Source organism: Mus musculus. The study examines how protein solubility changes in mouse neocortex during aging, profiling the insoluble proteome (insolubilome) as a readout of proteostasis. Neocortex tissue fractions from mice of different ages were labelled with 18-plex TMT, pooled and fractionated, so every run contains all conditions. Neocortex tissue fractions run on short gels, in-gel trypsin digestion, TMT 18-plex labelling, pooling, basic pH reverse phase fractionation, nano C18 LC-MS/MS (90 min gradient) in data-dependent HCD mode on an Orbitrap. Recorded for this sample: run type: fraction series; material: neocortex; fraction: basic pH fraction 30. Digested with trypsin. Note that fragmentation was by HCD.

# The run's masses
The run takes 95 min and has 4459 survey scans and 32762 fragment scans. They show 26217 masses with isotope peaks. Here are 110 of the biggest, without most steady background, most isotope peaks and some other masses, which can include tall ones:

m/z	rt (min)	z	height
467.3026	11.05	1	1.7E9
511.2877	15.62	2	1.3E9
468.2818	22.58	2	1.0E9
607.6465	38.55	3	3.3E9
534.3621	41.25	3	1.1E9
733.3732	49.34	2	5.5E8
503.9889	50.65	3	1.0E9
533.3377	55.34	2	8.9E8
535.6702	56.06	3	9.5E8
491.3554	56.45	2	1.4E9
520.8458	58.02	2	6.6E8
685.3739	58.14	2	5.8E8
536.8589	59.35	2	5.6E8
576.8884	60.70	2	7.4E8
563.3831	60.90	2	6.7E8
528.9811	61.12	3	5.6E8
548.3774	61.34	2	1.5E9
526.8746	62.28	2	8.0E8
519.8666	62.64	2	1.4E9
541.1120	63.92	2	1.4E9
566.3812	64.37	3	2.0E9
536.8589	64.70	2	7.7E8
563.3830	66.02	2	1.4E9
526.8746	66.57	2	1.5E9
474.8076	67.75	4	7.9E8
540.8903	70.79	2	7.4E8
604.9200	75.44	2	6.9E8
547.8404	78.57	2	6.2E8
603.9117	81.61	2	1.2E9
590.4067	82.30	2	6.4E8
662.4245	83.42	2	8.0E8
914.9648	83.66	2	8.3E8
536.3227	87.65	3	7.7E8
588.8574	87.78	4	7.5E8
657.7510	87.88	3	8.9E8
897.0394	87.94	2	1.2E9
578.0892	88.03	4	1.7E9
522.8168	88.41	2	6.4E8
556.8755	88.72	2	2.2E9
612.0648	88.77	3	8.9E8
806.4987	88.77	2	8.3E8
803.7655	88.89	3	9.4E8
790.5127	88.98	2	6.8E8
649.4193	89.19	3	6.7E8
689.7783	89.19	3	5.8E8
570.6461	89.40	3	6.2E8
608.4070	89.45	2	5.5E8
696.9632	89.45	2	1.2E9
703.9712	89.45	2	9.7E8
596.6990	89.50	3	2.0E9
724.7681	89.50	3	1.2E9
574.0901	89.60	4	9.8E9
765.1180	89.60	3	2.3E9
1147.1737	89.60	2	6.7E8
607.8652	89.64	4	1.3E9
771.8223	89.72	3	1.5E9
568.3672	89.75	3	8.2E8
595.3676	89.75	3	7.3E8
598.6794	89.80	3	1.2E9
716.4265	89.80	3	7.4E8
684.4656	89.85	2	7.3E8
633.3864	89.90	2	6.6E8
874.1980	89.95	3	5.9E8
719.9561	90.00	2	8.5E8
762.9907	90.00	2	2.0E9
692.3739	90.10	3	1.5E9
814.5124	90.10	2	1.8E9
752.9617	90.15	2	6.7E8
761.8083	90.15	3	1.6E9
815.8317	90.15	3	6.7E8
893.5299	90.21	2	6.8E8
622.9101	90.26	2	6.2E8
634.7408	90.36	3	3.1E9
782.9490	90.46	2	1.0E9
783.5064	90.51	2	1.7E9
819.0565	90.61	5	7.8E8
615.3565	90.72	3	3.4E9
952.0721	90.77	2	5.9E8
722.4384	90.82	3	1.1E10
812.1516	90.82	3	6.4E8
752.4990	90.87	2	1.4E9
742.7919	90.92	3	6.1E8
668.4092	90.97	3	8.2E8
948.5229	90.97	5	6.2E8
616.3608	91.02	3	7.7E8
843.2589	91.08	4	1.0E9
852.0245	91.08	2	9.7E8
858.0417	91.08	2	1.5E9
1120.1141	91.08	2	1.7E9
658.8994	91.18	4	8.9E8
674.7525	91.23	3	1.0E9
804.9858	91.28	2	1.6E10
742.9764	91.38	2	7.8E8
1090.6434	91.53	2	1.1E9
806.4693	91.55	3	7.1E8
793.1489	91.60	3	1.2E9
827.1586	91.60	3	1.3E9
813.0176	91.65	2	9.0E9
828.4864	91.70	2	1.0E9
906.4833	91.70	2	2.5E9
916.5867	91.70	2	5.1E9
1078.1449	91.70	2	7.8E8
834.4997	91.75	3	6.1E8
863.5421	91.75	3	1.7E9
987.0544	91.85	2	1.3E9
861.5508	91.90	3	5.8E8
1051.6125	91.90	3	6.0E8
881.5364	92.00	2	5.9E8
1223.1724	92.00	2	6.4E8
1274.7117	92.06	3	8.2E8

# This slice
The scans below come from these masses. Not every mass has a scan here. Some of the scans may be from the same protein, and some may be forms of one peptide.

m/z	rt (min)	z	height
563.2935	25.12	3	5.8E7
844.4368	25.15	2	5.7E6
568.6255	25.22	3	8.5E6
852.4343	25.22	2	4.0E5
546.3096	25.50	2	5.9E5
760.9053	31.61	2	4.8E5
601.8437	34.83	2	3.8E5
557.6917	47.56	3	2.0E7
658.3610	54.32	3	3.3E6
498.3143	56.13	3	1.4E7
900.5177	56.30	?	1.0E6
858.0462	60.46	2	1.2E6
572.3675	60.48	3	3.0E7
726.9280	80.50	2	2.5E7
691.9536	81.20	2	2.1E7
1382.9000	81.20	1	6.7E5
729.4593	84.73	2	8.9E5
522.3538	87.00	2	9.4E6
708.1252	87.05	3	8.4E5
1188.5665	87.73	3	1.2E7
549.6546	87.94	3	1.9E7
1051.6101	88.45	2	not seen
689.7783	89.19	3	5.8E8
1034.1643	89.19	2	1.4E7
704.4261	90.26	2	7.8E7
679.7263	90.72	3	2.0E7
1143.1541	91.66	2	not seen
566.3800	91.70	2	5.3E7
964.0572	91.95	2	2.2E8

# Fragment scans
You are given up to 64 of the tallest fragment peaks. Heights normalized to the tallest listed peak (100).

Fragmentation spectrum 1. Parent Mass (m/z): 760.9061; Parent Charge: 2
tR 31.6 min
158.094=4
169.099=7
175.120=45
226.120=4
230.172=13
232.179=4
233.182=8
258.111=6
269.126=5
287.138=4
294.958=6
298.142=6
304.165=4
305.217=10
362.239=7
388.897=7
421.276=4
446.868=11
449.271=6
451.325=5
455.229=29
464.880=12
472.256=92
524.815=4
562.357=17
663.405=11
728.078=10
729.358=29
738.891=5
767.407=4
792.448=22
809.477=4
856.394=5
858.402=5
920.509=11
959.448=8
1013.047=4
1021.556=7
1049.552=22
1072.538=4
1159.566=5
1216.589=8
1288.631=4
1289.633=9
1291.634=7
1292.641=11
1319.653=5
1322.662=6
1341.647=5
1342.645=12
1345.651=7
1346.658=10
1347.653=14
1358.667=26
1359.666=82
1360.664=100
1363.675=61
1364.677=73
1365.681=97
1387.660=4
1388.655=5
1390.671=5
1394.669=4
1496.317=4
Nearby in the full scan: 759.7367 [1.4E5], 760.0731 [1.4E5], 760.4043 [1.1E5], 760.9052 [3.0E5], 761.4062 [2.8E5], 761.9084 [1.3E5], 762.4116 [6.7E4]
What it could be:
  [TMTpro]-GSLTEQEPAER | 99%
Ions assigned: y4 at 472.256 | y1 at 175.120 | y4-NH3 at 455.229 | y6 at 729.358 | b7 at 1049.552 | b5 at 792.448 | b3 at 562.357 | b4 at 663.405 | b6 at 920.509 | cleaved tag at 305.217 | y8 at 959.448 | b1 at 362.239 | a7 at 1021.556 | internal EPA at 298.142 | b2 at 449.271 | y10 at 1159.566 | y7 at 858.402 | y2 at 304.165 | y9 at 1072.538 | y2-NH3 at 287.138 | a2 at 421.276 | y1-NH3 at 158.094

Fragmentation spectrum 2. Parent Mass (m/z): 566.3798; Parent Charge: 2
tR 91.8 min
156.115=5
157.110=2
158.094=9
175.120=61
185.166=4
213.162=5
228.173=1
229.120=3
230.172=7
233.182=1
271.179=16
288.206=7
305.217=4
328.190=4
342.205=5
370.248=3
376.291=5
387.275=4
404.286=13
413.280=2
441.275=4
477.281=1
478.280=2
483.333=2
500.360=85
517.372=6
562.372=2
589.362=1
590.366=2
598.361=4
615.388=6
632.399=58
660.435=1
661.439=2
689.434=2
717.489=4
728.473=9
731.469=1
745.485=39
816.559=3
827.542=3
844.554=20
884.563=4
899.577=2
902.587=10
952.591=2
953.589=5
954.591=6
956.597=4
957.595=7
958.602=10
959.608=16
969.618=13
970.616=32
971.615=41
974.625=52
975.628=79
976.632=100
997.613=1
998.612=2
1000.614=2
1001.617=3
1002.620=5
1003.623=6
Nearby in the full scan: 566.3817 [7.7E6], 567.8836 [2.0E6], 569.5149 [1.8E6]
What it could be:
  [TMTpro]-VLDLVLR | 90%
Ions assigned: y4 at 500.360 | y1 at 175.120 | b3 at 632.399 | b4 at 745.485 | b5 at 844.554 | y2-NH3 at 271.179 | b1 at 404.286 | y6 at 728.473 | y1-NH3 at 158.094 | y2 at 288.206 | y5 at 615.388 | b2 at 517.372 | a1 at 376.291 | internal LDL at 342.205 | internal LV at 213.162 | internal LDLV at 441.275 | y3 at 387.275 | cleaved tag at 305.217 | internal LV-CO at 185.166 | internal DLV at 328.190 | y5-NH3 at 598.361 | a4 at 717.489 | internal LD at 229.120 | y3-NH3 at 370.248 | a5 at 816.559 | y4-NH3 at 483.333 | y1-H2O at 157.110

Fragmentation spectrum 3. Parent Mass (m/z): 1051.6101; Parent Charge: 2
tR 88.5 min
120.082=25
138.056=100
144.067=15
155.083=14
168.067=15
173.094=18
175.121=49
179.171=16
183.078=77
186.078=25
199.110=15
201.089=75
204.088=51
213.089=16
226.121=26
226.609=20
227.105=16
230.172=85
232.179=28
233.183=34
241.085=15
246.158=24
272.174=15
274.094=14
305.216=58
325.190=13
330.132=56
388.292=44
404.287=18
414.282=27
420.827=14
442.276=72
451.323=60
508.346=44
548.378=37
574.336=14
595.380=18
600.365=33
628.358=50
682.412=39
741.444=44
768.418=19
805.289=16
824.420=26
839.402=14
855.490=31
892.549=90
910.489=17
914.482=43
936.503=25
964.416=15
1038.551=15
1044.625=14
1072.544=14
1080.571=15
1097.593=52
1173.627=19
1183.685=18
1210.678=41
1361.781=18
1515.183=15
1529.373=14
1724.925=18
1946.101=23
What it could be:
  [TMTpro]-HWLNQNLPISSGK[TMTpro] | 99%
Ions assigned: y6 at 892.549 | b1 at 442.276 | y1 at 451.323 | cleaved tag at 305.216 | b6 at 1097.593 | b2 at 628.358 | b3 at 741.444 | y2 at 508.346 | b7 at 1210.678 | y4 at 682.412 | a2 at 600.365 | b4 at 855.490 | a1 at 414.282 | y3 at 595.380 | y10 at 1361.781 | b6-NH3 at 1080.571 | internal NLP at 325.190

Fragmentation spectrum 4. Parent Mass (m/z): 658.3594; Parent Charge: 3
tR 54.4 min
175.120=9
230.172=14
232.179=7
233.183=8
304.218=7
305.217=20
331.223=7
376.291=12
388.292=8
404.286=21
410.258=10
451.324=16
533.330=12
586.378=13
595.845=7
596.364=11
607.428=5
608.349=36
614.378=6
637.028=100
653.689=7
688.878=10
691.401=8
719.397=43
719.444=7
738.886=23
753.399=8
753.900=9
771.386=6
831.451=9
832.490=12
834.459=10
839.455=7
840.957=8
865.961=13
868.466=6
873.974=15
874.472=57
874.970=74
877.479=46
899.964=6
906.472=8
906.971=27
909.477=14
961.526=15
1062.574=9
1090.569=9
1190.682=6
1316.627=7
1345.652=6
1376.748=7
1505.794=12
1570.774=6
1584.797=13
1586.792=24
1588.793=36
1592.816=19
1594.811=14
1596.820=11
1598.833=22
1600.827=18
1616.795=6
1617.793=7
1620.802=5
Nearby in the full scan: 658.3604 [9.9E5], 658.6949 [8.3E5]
What it could be:
  [TMTpro]-VEGELEEM[Oxidation]ERK[TMTpro] | 99%
Ions assigned: prec-CH4SO³⁺ at 637.028 | b4 at 719.397 | b1 at 404.286 | cleaved tag at 305.217 | y1 at 451.324 | b6 at 961.526 | a1 at 376.291 | y10-CH4SO at 1505.794 | b2 at 533.330 | b5 at 832.490 | a7 at 1062.574 | b7 at 1090.569 | a4 at 691.401 | y9-CH4SO at 1376.748 | y2²⁺ at 304.218 | y3-NH3 at 719.444 | y7-CH4SO at 1190.682 | y2 at 607.428

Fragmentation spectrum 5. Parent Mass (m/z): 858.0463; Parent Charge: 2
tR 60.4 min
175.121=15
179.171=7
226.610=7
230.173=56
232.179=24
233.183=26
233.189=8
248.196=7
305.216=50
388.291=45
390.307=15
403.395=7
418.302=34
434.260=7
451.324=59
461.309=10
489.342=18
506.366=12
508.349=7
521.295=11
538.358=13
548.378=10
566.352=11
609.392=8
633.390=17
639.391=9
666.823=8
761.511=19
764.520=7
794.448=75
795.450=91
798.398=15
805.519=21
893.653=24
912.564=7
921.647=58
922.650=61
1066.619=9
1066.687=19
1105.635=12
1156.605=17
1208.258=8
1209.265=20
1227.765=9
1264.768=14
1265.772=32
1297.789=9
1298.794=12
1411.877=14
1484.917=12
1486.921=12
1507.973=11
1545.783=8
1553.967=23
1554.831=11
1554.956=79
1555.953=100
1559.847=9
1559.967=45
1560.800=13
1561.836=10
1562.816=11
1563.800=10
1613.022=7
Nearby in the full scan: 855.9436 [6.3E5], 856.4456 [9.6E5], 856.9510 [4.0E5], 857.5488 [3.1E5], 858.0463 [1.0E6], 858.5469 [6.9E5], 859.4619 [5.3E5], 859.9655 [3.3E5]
What it could be:
  [TMTpro]-LAK[TMTpro]PMDK[TMTpro] | 95%
Ions assigned: y4 at 794.448 | b3 isotope at 922.650 | y1 at 451.324 | b3 at 921.647 | cleaved tag at 305.216 | b1 at 418.302 | a3 at 893.653 | b2 at 489.342 | a1 at 390.307 | b6 at 1264.768 | y6 isotope at 1298.794 | y2 at 566.352 | y6 at 1297.789

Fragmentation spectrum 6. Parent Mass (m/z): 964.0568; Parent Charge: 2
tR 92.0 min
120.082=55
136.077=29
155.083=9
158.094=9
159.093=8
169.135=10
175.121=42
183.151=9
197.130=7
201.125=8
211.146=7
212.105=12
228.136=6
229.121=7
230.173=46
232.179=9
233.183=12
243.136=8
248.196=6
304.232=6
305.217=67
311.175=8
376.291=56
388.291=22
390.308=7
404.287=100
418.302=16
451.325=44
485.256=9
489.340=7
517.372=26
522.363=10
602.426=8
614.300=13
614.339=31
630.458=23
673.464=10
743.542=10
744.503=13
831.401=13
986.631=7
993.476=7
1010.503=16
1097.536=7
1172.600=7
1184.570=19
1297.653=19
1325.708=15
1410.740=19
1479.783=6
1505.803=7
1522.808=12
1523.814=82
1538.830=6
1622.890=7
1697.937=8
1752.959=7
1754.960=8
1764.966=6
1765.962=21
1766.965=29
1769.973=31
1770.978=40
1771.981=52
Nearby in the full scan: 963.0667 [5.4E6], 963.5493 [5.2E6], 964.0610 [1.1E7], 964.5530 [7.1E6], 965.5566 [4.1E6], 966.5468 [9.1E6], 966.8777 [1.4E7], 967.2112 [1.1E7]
What it could be:
  [TMTpro]-VLLLSSPGLEEFYR | 99%
Ions assigned: b1 at 404.287 | y13 at 1523.814 | cleaved tag at 305.217 | a1 at 376.291 | Imm-F at 120.082 | y1 at 175.121 | Imm-Y at 136.077 | b2 at 517.372 | b3 at 630.458 | y12 at 1410.740 | y11 at 1297.653 | y10 at 1184.570 | y8 at 1010.503 | y4 at 614.300 | b4 at 743.542 | y3 at 485.256 | y1-NH3 at 158.094 | internal PG at 155.083 | internal LS at 201.125 | internal LE at 243.136 | y13-H2O at 1505.803 | y8-NH3 at 993.476 | y9 at 1097.536

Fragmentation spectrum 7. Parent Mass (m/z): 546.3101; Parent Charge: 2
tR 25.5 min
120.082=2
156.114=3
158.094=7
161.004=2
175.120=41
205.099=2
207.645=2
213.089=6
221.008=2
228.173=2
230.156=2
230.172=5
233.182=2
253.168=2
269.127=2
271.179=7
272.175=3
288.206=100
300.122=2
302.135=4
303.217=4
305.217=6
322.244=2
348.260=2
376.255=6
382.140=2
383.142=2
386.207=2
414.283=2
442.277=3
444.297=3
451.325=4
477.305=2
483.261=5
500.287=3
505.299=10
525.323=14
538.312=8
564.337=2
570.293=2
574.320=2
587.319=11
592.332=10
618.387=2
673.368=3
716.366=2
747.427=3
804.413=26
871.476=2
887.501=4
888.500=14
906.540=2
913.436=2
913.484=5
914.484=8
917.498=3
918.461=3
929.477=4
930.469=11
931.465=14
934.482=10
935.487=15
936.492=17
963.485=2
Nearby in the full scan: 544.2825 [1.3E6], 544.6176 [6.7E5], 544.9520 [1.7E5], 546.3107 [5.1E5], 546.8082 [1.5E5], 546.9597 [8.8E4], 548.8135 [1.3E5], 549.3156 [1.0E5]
What it could be:
  [TMTpro]-AESPDLR | 95%
Ions assigned: y2 at 288.206 | y1 at 175.120 | b5 at 804.413 | y5 at 587.319 | b2 at 505.299 | b3 at 592.332 | y1-NH3 at 158.094 | y2-NH3 at 271.179 | b1 at 376.255 | internal PD at 213.089 | cleaved tag at 305.217 | y4-NH3 at 483.261 | y4 at 500.287 | b6 at 917.498 | a2 at 477.305 | y5-NH3 at 570.293 | a1 at 348.260 | y3-NH3 at 386.207 | a3 at 564.337 | b3-H2O at 574.320 | internal SPD at 300.122 | y6 at 716.366

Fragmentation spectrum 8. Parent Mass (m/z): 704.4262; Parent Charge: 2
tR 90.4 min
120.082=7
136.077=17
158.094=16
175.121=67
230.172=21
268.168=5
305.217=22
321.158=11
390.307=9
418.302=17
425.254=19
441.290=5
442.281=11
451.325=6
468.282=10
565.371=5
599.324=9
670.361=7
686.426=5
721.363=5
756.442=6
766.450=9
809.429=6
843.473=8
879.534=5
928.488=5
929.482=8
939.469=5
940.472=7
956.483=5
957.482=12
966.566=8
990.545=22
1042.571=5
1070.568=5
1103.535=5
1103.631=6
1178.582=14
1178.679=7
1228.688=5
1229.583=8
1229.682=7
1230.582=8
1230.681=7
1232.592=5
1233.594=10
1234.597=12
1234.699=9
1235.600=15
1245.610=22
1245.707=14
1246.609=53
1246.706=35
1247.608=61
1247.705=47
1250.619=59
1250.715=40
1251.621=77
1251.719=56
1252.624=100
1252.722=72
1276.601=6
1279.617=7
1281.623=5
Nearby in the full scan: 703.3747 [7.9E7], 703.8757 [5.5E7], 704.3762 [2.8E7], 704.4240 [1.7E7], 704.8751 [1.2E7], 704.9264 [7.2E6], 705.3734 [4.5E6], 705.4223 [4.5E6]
What it could be:
  [TMTpro]-IFSGGLSPGLR | 99%
Ions assigned: y1 at 175.121 | y10 at 990.545 | cleaved tag at 305.217 | y4-NH3 at 425.254 | b1 at 418.302 | y1-NH3 at 158.094 | y4 at 442.281 | a1 at 390.307 | b5 at 766.450 | b7 at 966.566 | y9 at 843.473 | Imm-F at 120.082 | y8 at 756.442 | b2 at 565.371 | b6 at 879.534

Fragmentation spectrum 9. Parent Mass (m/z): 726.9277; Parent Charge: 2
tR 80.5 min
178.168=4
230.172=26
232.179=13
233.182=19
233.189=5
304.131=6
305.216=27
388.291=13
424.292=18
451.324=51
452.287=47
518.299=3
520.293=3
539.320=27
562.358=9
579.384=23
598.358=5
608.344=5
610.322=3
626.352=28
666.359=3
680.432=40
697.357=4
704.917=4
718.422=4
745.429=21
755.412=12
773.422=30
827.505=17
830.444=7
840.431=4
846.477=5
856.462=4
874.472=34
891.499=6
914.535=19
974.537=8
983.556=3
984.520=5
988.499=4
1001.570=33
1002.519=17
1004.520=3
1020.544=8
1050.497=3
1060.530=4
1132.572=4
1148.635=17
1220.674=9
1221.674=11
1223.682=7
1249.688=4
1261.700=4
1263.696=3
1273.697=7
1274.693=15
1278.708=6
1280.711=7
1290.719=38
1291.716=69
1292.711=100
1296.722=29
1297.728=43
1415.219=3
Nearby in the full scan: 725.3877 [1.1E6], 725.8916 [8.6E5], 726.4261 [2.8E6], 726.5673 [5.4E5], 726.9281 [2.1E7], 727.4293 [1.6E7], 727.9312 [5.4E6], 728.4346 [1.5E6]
What it could be:
  [TMTpro]-FSSFTQK[TMTpro] | 99%
Ions assigned: y1 at 451.324 | b1 at 452.287 | y3 at 680.432 | b5 at 874.472 | y6 at 1001.570 | b4 at 773.422 | b3 at 626.352 | b2 at 539.320 | cleaved tag at 305.216 | y2 at 579.384 | a4 at 745.429 | y5 at 914.535 | a1 at 424.292 | y4 at 827.505 | b4-H2O at 755.412 | y2-NH3 at 562.358 | b3-H2O at 608.344 | b6-H2O at 984.520 | a3 at 598.358 | a5 at 846.477 | b5-H2O at 856.462 | y6-H2O at 983.556

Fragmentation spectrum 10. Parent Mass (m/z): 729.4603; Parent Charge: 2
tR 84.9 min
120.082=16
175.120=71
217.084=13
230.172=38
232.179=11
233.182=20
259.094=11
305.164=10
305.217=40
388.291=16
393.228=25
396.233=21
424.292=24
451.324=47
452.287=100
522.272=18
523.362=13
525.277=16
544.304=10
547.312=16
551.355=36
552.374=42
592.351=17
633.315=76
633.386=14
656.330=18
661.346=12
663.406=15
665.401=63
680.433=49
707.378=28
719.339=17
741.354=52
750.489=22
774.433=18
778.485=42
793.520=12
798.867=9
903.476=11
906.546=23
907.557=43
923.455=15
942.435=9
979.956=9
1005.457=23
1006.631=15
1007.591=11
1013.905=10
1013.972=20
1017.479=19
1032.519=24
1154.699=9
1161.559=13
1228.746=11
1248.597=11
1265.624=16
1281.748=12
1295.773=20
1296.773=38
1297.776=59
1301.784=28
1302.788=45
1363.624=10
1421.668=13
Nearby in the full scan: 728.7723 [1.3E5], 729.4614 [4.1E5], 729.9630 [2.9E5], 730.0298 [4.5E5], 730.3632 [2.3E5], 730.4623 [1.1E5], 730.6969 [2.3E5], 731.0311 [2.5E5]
What it could be:
  [TMTpro]-FVNIQTK[TMTpro] | 99%
Ions assigned: b1 at 452.287 | b3 at 665.401 | y3 at 680.433 | y1 at 451.324 | y5 at 907.557 | y2 at 552.374 | b4 at 778.485 | cleaved tag at 305.217 | b2 at 551.355 | a1 at 424.292 | b5 at 906.546 | a4 at 750.489 | Imm-F at 120.082 | y3-NH3 at 663.406 | y6 at 1006.631 | a2 at 523.362 | y4 at 793.520 | b6 at 1007.591

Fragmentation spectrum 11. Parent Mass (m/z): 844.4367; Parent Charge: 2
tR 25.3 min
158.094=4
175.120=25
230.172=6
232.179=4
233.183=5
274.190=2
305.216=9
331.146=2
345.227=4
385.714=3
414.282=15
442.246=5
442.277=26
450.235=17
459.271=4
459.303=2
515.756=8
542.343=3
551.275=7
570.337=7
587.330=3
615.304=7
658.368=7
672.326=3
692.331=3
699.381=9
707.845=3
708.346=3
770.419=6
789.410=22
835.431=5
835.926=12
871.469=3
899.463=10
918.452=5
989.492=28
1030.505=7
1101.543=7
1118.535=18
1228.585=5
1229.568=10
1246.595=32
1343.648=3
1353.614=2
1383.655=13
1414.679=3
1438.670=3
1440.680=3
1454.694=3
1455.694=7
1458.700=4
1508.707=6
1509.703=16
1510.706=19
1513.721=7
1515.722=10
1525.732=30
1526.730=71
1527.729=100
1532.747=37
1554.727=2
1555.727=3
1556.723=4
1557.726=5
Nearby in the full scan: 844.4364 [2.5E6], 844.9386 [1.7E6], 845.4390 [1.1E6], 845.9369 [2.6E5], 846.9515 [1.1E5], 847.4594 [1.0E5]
What it could be:
  [TMTpro]-HQEAEMAQNAVR | 99%
Ions assigned: y11 at 1246.595 | y9 at 989.492 | b1 at 442.277 | y1 at 175.120 | y7 at 789.410 | y10 at 1118.535 | a1 at 414.282 | prec-NH3²⁺ at 835.926 | b5 at 899.463 | y11-NH3 at 1229.568 | cleaved tag at 305.216 | b3 at 699.381 | b6²⁺ at 515.756 | b8²⁺ at 615.304 | b7 at 1101.543 | b7²⁺ at 551.275 | y6 at 658.368 | b2 at 570.337 | b6 at 1030.505 | b4 at 770.419 | y8 at 918.452 | y11-H2O at 1228.585 | prec-H2O²⁺ at 835.431 | y4-NH3 at 442.246 | y3 at 345.227 | y4 at 459.271 | y1-NH3 at 158.094 | b10 at 1414.679 | y5 at 587.330 | b9²⁺ at 672.326 | a5 at 871.469 | b10²⁺ isotope at 708.346 | b9 at 1343.648 | b10²⁺ at 707.845 | a2 at 542.343 | y2 at 274.190 | internal MAQ at 331.146

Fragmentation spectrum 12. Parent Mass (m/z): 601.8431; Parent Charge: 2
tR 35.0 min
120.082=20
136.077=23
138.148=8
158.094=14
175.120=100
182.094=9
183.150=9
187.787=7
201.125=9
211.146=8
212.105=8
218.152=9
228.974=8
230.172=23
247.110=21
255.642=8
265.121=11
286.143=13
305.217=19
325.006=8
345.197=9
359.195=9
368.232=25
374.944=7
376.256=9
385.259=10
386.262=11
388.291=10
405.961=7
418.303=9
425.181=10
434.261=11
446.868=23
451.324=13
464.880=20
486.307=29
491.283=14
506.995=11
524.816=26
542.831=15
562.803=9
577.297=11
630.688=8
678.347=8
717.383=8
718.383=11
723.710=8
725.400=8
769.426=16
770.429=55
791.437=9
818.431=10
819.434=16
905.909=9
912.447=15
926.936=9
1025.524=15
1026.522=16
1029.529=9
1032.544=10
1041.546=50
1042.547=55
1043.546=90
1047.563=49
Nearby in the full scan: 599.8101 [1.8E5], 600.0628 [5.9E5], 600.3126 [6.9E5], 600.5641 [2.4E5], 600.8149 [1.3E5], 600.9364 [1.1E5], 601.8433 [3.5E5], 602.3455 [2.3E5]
What it could be:
  [TMTpro]-EGPETPLR | 75%
  other | 25%
Ions assigned: y1 at 175.120 | y4 at 486.307 | y3-NH3 at 368.232 | cleaved tag at 305.217 | y7 at 769.426 | y1-NH3 at 158.094 | b2 at 491.283 | b1 at 434.261 | y3 at 385.259 | b5 at 818.431 | b4 at 717.383

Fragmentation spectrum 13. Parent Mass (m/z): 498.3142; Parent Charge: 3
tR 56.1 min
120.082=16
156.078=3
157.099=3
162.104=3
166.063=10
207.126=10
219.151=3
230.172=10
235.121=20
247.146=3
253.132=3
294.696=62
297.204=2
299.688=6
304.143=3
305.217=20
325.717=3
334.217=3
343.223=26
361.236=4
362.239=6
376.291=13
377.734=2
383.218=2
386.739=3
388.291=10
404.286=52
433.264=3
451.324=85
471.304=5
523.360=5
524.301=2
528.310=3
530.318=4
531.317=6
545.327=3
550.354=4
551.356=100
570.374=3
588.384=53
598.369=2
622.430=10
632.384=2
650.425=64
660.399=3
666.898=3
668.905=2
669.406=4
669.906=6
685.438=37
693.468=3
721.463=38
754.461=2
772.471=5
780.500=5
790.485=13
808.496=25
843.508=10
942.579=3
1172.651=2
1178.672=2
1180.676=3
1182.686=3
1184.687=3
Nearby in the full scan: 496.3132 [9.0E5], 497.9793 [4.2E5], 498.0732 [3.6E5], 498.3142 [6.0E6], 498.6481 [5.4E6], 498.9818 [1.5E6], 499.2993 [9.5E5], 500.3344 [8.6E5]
What it could be:
  [TMTpro]-VFVASPHK[TMTpro] | 99%
Ions assigned: b2 at 551.356 | y1 at 451.324 | b3 at 650.425 | y2²⁺ at 294.696 | y2 at 588.384 | b1 at 404.286 | b4 at 721.463 | y3 at 685.438 | y3²⁺ at 343.223 | b5 at 808.496 | cleaved tag at 305.217 | internal PH at 235.121 | Imm-F at 120.082 | b5-H2O at 790.485 | a1 at 376.291 | a3 at 622.430 | internal PH-CO at 207.126 | y5 at 843.508 | a5 at 780.500 | a2 at 523.360 | y4 at 772.471 | a4 at 693.468 | internal FV at 247.146 | y4²⁺ at 386.739 | y2-H2O at 570.374 | internal FV-CO at 219.151 | y7²⁺ at 545.327 | y6 at 942.579 | y4-H2O at 754.461 | y4-H2O²⁺ at 377.734

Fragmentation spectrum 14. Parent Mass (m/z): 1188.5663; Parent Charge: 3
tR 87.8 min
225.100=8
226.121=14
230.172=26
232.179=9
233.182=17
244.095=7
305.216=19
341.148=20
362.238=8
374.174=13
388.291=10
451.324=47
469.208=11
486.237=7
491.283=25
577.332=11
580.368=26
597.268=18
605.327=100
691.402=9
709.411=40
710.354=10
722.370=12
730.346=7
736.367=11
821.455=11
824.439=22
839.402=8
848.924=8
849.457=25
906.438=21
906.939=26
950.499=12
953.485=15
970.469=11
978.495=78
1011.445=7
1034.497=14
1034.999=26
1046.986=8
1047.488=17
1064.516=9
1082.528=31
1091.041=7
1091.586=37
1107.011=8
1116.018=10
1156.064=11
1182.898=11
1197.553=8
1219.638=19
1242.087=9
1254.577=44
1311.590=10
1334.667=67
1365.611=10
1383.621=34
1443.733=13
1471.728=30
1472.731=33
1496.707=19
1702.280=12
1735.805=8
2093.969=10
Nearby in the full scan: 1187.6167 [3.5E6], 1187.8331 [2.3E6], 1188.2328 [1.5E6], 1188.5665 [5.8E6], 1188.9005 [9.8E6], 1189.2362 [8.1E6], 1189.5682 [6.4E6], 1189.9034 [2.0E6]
What it could be:
  [TMTpro]-GENPFEIQDHPQDQQIEGDEEDEEK[TMTpro] | 99%
Ions assigned: b3 at 605.327 | b6 at 978.495 | b9 at 1334.667 | y1 at 451.324 | y8 at 1254.577 | y3 at 709.411 | b7 at 1091.586 | y9 at 1383.621 | b10 isotope at 1472.731 | y6 at 1082.528 | b10 at 1471.728 | b13²⁺ isotope at 906.939 | b15²⁺ isotope at 1034.999 | y2 at 580.368 | b2 at 491.283 | b5 at 849.457 | y4 at 824.439 | b13²⁺ at 906.438 | internal ENP at 341.148 | b8 at 1219.638 | y10 at 1496.707 | cleaved tag at 305.216 | internal PQDQQ at 597.268 | y15²⁺ isotope at 1047.488 | y5 at 953.485 | b15²⁺ at 1034.497 | internal PQ at 226.121 | internal PFE at 374.174 | a10 at 1443.733 | a6 at 950.499 | a3 at 577.332 | internal PQDQ at 469.208 | b10²⁺ at 736.367 | a5 at 821.455 | b14²⁺ at 970.469 | prec-NH3³⁺ at 1182.898 | y9-H2O at 1365.611 | internal PQDQQI at 710.354 | y3-H2O at 691.402 | y6-H2O at 1064.516 | b1 at 362.238 | b12²⁺ at 848.924 | y16-NH3²⁺ at 1107.011 | y7 at 1197.553 | y12-NH3 at 1735.805 | y15²⁺ at 1046.986 | internal EN at 244.095 | b16²⁺ at 1091.041 | internal PFEIQD at 730.346

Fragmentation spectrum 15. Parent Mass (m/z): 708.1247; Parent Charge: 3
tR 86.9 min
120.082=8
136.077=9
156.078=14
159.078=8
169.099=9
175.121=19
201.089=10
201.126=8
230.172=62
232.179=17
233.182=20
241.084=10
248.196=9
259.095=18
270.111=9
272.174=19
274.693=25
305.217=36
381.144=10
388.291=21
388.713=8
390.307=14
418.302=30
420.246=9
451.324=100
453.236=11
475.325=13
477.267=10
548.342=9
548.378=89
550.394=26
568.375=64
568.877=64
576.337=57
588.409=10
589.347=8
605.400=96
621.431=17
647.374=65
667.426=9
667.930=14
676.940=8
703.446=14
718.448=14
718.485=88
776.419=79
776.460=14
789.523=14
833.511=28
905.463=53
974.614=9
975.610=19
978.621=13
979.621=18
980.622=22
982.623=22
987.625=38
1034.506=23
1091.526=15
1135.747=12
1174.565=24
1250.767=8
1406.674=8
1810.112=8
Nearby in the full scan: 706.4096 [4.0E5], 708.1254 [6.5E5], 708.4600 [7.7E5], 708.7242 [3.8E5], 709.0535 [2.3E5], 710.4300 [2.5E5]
What it could be:
  [TMTpro]-IGLK[TMTpro]DPTAPAVK[TMTpro] | 99%
Ions assigned: y1 at 451.324 | y4 at 718.485 | b5²⁺ isotope at 568.877 | b5²⁺ at 568.375 | y7 at 987.625 | cleaved tag at 305.217 | b1 at 418.302 | y2 at 550.394 | y3 at 621.431 | y5 at 789.523 | b7²⁺ isotope at 667.930 | a1 at 390.307 | internal GLK[TMTpro]D at 718.448 | b2 at 475.325 | b5 at 1135.747 | b3 at 588.409 | b7²⁺ at 667.426

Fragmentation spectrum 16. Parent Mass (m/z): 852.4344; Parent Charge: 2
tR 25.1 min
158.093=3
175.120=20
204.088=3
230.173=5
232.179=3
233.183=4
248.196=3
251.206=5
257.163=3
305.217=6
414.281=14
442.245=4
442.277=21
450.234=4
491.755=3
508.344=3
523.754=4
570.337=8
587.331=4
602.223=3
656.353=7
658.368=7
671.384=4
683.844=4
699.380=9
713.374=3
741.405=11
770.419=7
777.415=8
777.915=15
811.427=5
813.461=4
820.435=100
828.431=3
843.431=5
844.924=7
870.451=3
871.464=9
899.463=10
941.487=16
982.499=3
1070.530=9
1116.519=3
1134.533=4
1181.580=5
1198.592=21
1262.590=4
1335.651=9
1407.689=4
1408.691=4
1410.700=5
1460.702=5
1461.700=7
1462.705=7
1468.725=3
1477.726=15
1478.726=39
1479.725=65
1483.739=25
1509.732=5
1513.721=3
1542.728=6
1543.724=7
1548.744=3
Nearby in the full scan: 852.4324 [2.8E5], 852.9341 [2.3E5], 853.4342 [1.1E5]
Compared with scan 11, the neutral mass is about 16.00 Da heavier. The peaks in common include scan 11's b1, b2, b3, b4, b5, y1, y5 and y6. Shifted by that mass, divided by the ion's charge: scan 11's b6²⁺ to 523.754, y10 to 1134.533, y11 to 1262.590.
What it could be:
  [TMTpro]-HQEAEM[Oxidation]AQNAVR | 99%
Ions assigned: prec-CH4SO²⁺ at 820.435 | b1 at 442.277 | y11-CH4SO at 1198.592 | y1 at 175.120 | y9-CH4SO at 941.487 | a1 at 414.281 | y7-CH4SO at 741.405 | b5 at 899.463 | y10-CH4SO at 1070.530 | b3 at 699.380 | a5 at 871.464 | b2 at 570.337 | y6 at 658.368 | b4 at 770.419 | cleaved tag at 305.217 | prec-H2O²⁺ at 843.431 | a3 at 671.384 | b6²⁺ at 523.754 | y10 at 1134.533 | y11 at 1262.590 | y5 at 587.331 | y4-NH3 at 442.245 | y2-NH3 at 257.163 | b6-CH4SO at 982.499 | y10-H2O at 1116.519 | y8-CH4SO at 870.451 | y1-NH3 at 158.093

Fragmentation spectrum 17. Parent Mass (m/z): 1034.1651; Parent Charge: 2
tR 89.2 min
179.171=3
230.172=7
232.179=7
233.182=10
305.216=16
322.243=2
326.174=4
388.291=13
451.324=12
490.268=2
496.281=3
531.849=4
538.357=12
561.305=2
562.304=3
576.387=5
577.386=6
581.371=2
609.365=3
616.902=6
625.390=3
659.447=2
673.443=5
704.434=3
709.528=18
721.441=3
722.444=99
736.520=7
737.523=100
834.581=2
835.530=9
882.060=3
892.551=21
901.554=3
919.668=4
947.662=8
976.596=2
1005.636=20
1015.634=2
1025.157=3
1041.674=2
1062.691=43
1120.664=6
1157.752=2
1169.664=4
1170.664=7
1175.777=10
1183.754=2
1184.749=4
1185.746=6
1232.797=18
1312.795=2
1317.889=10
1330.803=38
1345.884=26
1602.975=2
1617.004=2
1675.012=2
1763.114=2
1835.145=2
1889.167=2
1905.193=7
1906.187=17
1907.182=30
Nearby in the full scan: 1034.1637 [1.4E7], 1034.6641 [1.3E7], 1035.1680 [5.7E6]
What it could be:
  [TMTpro]-K[TMTpro]PLDIGLPSSK[TMTpro] | 99%
Ions assigned: b1 at 737.523 | y4 at 722.444 | b4 at 1062.691 | y10 at 1330.803 | b7 at 1345.884 | y6 at 892.551 | y7 at 1005.636 | a1 at 709.528 | b6 at 1232.797 | cleaved tag at 305.216 | y2 at 538.357 | y1 at 451.324 | a7 at 1317.889 | b5 at 1175.777 | y5 at 835.530 | b3 at 947.662 | y8 at 1120.664 | b6²⁺ at 616.902 | b7²⁺ at 673.443 | internal PLD at 326.174 | a3 at 919.668 | y4-H2O at 704.434 | y3 at 625.390 | internal PLDIG at 496.281 | internal PLDIGL at 609.365 | prec-H2O²⁺ at 1025.157 | b2 at 834.581 | y10-H2O at 1312.795 | b10 at 1617.004

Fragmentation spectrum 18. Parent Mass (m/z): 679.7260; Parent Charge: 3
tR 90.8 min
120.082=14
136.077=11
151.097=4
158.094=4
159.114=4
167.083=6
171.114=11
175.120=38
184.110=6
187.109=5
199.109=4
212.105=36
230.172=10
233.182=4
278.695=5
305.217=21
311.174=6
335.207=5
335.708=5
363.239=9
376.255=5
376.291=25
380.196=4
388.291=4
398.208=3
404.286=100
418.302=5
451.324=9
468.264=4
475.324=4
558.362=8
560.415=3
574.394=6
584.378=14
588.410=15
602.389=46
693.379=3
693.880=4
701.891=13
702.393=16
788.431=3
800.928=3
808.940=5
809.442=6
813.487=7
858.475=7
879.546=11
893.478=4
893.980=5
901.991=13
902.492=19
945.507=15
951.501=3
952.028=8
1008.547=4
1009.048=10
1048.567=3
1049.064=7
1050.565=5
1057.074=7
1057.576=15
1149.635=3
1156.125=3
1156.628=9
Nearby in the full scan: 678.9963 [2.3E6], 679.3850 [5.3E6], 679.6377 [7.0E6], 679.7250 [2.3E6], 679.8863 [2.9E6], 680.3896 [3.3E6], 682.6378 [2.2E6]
What it could be:
  [TMTpro]-LGLHYVVYSGLENIR | 99%
Ions assigned: y1 at 175.120 | cleaved tag at 305.217 | b3 at 588.410 | Imm-Y at 136.077 | b4²⁺ at 363.239 | y9 at 1050.565 | b1 at 418.302 | y1-NH3 at 158.094 | b2 at 475.324 | y8 at 951.501 | y7 at 788.431 | y10 at 1149.635 | a3 at 560.415

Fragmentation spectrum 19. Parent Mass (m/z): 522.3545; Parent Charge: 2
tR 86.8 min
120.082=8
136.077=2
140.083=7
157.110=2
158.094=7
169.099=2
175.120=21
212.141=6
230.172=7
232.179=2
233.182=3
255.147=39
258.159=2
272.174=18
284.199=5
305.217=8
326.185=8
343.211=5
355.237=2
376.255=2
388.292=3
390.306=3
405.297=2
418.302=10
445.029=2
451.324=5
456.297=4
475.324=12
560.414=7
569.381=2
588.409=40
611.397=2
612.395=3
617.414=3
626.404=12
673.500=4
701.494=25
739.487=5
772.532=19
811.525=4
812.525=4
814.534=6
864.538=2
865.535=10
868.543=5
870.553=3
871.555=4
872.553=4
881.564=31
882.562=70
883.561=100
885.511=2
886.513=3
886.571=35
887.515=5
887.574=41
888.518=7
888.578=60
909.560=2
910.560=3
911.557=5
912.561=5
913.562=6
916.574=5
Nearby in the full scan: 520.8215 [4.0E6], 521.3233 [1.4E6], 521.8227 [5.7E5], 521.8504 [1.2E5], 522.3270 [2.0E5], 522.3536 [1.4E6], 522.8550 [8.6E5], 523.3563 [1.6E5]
What it could be:
  [TMTpro]-LGLLAPR | 99%
Ions assigned: b3 at 588.409 | y2-NH3 at 255.147 | b4 at 701.494 | y1 at 175.120 | b5 at 772.532 | y2 at 272.174 | b2 at 475.324 | y6 at 626.404 | b1 at 418.302 | y3-NH3 at 326.185 | cleaved tag at 305.217 | y1-NH3 at 158.094 | a3 at 560.414 | y3 at 343.211 | internal GLL at 284.199 | y4 at 456.297 | a4 at 673.500 | a1 at 390.306 | y5 at 569.381 | internal GLLA at 355.237 | y1-H2O at 157.110

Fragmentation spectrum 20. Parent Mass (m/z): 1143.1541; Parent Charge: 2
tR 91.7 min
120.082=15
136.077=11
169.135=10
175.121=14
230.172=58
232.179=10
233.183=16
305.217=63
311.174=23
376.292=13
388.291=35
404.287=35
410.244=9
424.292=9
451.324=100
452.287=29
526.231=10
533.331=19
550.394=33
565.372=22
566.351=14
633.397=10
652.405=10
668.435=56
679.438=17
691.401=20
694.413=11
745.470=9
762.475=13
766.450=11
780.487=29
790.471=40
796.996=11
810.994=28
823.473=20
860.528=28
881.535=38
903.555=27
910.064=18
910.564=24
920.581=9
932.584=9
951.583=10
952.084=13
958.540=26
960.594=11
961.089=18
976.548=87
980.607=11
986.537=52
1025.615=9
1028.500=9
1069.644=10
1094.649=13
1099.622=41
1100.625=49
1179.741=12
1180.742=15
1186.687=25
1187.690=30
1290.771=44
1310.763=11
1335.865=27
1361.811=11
What it could be:
  [TMTpro]-FLSNGYIPIPGQQDK[TMTpro] | 99%
Ions assigned: y1 at 451.324 | y6 at 976.548 | cleaved tag at 305.217 | b6 at 986.537 | b7 isotope at 1100.625 | b7 at 1099.622 | y8 isotope at 1187.690 | b1 at 452.287 | y6-H2O at 958.540 | y8 at 1186.687 | b2 at 565.372 | b5 at 823.473 | Imm-F at 120.082 | y2 at 566.351 | y3 at 694.413 | Imm-Y at 136.077 | b4 at 766.450 | internal PGQQD at 526.231 | b3 at 652.405 | a1 at 424.292
Probable co-eluting peptide: [TMTpro]-VETGVLK[TMTpro]PGMVVTFAPVNVTTEVK[TMTpro], 3+, precursor 1143.35. Ions: b2 at 533.331 | y2 at 550.394 | y3 at 679.438 | b4 at 691.401 | y4 at 780.487 | b5 at 790.471 | y5 at 881.535 | b6 at 903.555 | y6 at 980.607 | y7 at 1094.649 | y9 at 1290.771 | b7 at 1335.865 | y10 at 1361.811

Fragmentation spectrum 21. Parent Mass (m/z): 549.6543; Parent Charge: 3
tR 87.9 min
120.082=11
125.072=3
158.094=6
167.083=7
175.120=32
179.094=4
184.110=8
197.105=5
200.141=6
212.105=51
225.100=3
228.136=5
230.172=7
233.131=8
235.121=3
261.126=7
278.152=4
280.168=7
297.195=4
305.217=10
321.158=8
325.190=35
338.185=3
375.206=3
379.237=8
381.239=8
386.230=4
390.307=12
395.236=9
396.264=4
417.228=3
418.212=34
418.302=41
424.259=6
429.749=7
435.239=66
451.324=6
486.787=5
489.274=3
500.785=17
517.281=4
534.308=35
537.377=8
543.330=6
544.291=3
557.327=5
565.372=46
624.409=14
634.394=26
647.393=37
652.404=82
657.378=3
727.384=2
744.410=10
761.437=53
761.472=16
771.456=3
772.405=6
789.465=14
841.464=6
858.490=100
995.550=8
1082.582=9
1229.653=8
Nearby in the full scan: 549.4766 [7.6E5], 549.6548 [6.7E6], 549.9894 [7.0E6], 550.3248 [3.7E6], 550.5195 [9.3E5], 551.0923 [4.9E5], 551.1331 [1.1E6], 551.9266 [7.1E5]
What it could be:
  [TMTpro]-LFSHPNIVPYR | 99%
Ions assigned: y7 at 858.490 | b3 at 652.404 | y3 at 435.239 | y6 at 761.437 | internal PN at 212.105 | b2 at 565.372 | b1 at 418.302 | y5 at 647.393 | y4 at 534.308 | internal PNI at 325.190 | y3-NH3 at 418.212 | y1 at 175.120 | b3-H2O at 634.394 | b6²⁺ at 500.785 | a4 at 761.472 | b4 at 789.465 | a3 at 624.409 | a1 at 390.307 | Imm-F at 120.082 | y6-NH3 at 744.410 | cleaved tag at 305.217 | b4²⁺ at 395.236 | y9 at 1082.582 | a2 at 537.377 | y10 at 1229.653 | internal PY-CO at 233.131 | internal PN-CO at 184.110 | y8 at 995.550 | y2-NH3 at 321.158 | y7²⁺ at 429.749 | internal PY at 261.126 | y1-NH3 at 158.094 | internal PNIV at 424.259 | y7-NH3 at 841.464 | internal NI-CO at 200.141 | internal SH-CO at 197.105 | b7²⁺ at 557.327 | internal NI at 228.136 | b4-H2O²⁺ at 386.230 | y4-NH3 at 517.281 | internal SH at 225.100 | b4-H2O at 771.456 | internal HP at 235.121 | y2 at 338.185 | y3-H2O at 417.228

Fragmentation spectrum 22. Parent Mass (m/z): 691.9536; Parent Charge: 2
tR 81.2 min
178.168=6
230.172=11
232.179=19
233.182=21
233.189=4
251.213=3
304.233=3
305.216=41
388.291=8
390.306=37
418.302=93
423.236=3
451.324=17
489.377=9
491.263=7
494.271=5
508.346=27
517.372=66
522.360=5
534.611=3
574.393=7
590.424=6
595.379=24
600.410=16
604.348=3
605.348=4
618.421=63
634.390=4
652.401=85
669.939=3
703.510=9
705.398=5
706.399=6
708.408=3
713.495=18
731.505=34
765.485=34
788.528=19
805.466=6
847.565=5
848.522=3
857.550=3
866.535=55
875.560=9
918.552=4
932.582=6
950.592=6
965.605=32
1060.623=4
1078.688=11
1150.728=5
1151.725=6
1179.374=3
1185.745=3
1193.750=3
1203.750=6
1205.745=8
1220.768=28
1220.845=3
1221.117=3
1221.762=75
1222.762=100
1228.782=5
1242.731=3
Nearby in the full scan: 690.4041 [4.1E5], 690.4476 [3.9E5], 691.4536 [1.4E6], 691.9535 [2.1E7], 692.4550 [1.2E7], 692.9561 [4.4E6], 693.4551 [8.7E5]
What it could be:
  [TMTpro]-LVTIGSGK[TMTpro] | 99%
Ions assigned: b1 at 418.302 | y4 at 652.401 | b2 at 517.372 | b3 at 618.421 | y6 at 866.535 | cleaved tag at 305.216 | a1 at 390.306 | b4 at 731.505 | y5 at 765.485 | y7 at 965.605 | y2 at 508.346 | y3 at 595.379 | b5 at 788.528 | b4-H2O at 713.495 | y1 at 451.324 | b3-H2O at 600.410 | b6 at 875.560 | a2 at 489.377 | a4 at 703.510 | b7 at 932.582 | a3 at 590.424 | a6 at 847.565 | y4-H2O at 634.390 | y6-H2O at 848.522 | b6-H2O at 857.550

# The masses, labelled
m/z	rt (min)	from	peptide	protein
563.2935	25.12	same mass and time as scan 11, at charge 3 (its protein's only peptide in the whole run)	[TMTpro]-HQEAEMAQNAVR	Ctnnb1 (rests on one peptide)
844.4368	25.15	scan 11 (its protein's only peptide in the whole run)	[TMTpro]-HQEAEMAQNAVR	Ctnnb1 (rests on one peptide)
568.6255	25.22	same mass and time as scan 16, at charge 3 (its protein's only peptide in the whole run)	[TMTpro]-HQEAEM[Oxidation]AQNAVR	Ctnnb1 (rests on one peptide)
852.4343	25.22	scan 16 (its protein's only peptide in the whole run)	[TMTpro]-HQEAEM[Oxidation]AQNAVR	Ctnnb1 (rests on one peptide)
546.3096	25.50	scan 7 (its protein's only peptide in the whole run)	[TMTpro]-AESPDLR	Fip1l1 (rests on one peptide)
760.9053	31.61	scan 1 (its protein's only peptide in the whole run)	[TMTpro]-GSLTEQEPAER	Ppp1r12b (rests on one peptide)
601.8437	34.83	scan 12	[TMTpro]-EGPETPLR (uncertain)	Gas2l1, if the peptide is right
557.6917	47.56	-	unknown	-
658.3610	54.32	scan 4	[TMTpro]-VEGELEEM[Oxidation]ERK[TMTpro]	Myh10
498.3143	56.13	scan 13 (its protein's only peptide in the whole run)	[TMTpro]-VFVASPHK[TMTpro]	Cab39l (rests on one peptide)
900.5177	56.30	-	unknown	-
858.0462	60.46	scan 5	[TMTpro]-LAK[TMTpro]PMDK[TMTpro]	Znf326
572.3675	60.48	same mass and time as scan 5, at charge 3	[TMTpro]-LAK[TMTpro]PMDK[TMTpro]	Znf326
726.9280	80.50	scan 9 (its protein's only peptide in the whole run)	[TMTpro]-FSSFTQK[TMTpro]	Cox7a2l (rests on one peptide)
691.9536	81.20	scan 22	[TMTpro]-LVTIGSGK[TMTpro]	Grin2b (or a close relative)
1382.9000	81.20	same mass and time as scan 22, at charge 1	[TMTpro]-LVTIGSGK[TMTpro]	Grin2b (or a close relative)
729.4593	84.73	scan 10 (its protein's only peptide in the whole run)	[TMTpro]-FVNIQTK[TMTpro]	Garem1 (rests on one peptide)
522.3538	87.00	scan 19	[TMTpro]-LGLLAPR	Gas2l1
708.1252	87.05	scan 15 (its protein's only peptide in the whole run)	[TMTpro]-IGLK[TMTpro]DPTAPAVK[TMTpro]	Syne2 (rests on one peptide)
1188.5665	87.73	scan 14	[TMTpro]-GENPFEIQDHPQDQQIEGDEEDEEK[TMTpro]	Znf326
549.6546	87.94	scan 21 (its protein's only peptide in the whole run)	[TMTpro]-LFSHPNIVPYR	Strada (rests on one peptide)
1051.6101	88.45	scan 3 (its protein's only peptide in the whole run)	[TMTpro]-HWLNQNLPISSGK[TMTpro]	Mpst (rests on one peptide)
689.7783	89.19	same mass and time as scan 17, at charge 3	[TMTpro]-K[TMTpro]PLDIGLPSSK[TMTpro]	Grin2b
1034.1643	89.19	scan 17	[TMTpro]-K[TMTpro]PLDIGLPSSK[TMTpro]	Grin2b
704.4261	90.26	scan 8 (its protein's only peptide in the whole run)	[TMTpro]-IFSGGLSPGLR	Tbc1d17 (rests on one peptide)
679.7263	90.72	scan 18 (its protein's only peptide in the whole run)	[TMTpro]-LGLHYVVYSGLENIR	Nmral1 (rests on one peptide)
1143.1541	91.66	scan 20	[TMTpro]-FLSNGYIPIPGQQDK[TMTpro]	Myh10
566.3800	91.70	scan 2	[TMTpro]-VLDLVLR	Cluh
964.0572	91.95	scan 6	[TMTpro]-VLLLSSPGLEEFYR	Ccar2

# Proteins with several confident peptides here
- Scans 4 and 20: 2 peptides of Myosin-10 (Myh10, Q61879). These scans cover residues 309-323 and 871-881 of its 1976 residues.
- Scans 5 and 14: 2 peptides of DBIRD complex subunit ZNF326 (Znf326, O88291). These scans cover residues 258-264 and 468-492 of its 580 residues.
- Scans 17 and 22: 2 peptides of Glutamate receptor ionotropic, NMDA 2B (Grin2b, Q01097). These scans cover residues 748-755 and 1021-1031 of its 1482 residues. 1 of the peptides could also come from a close relative.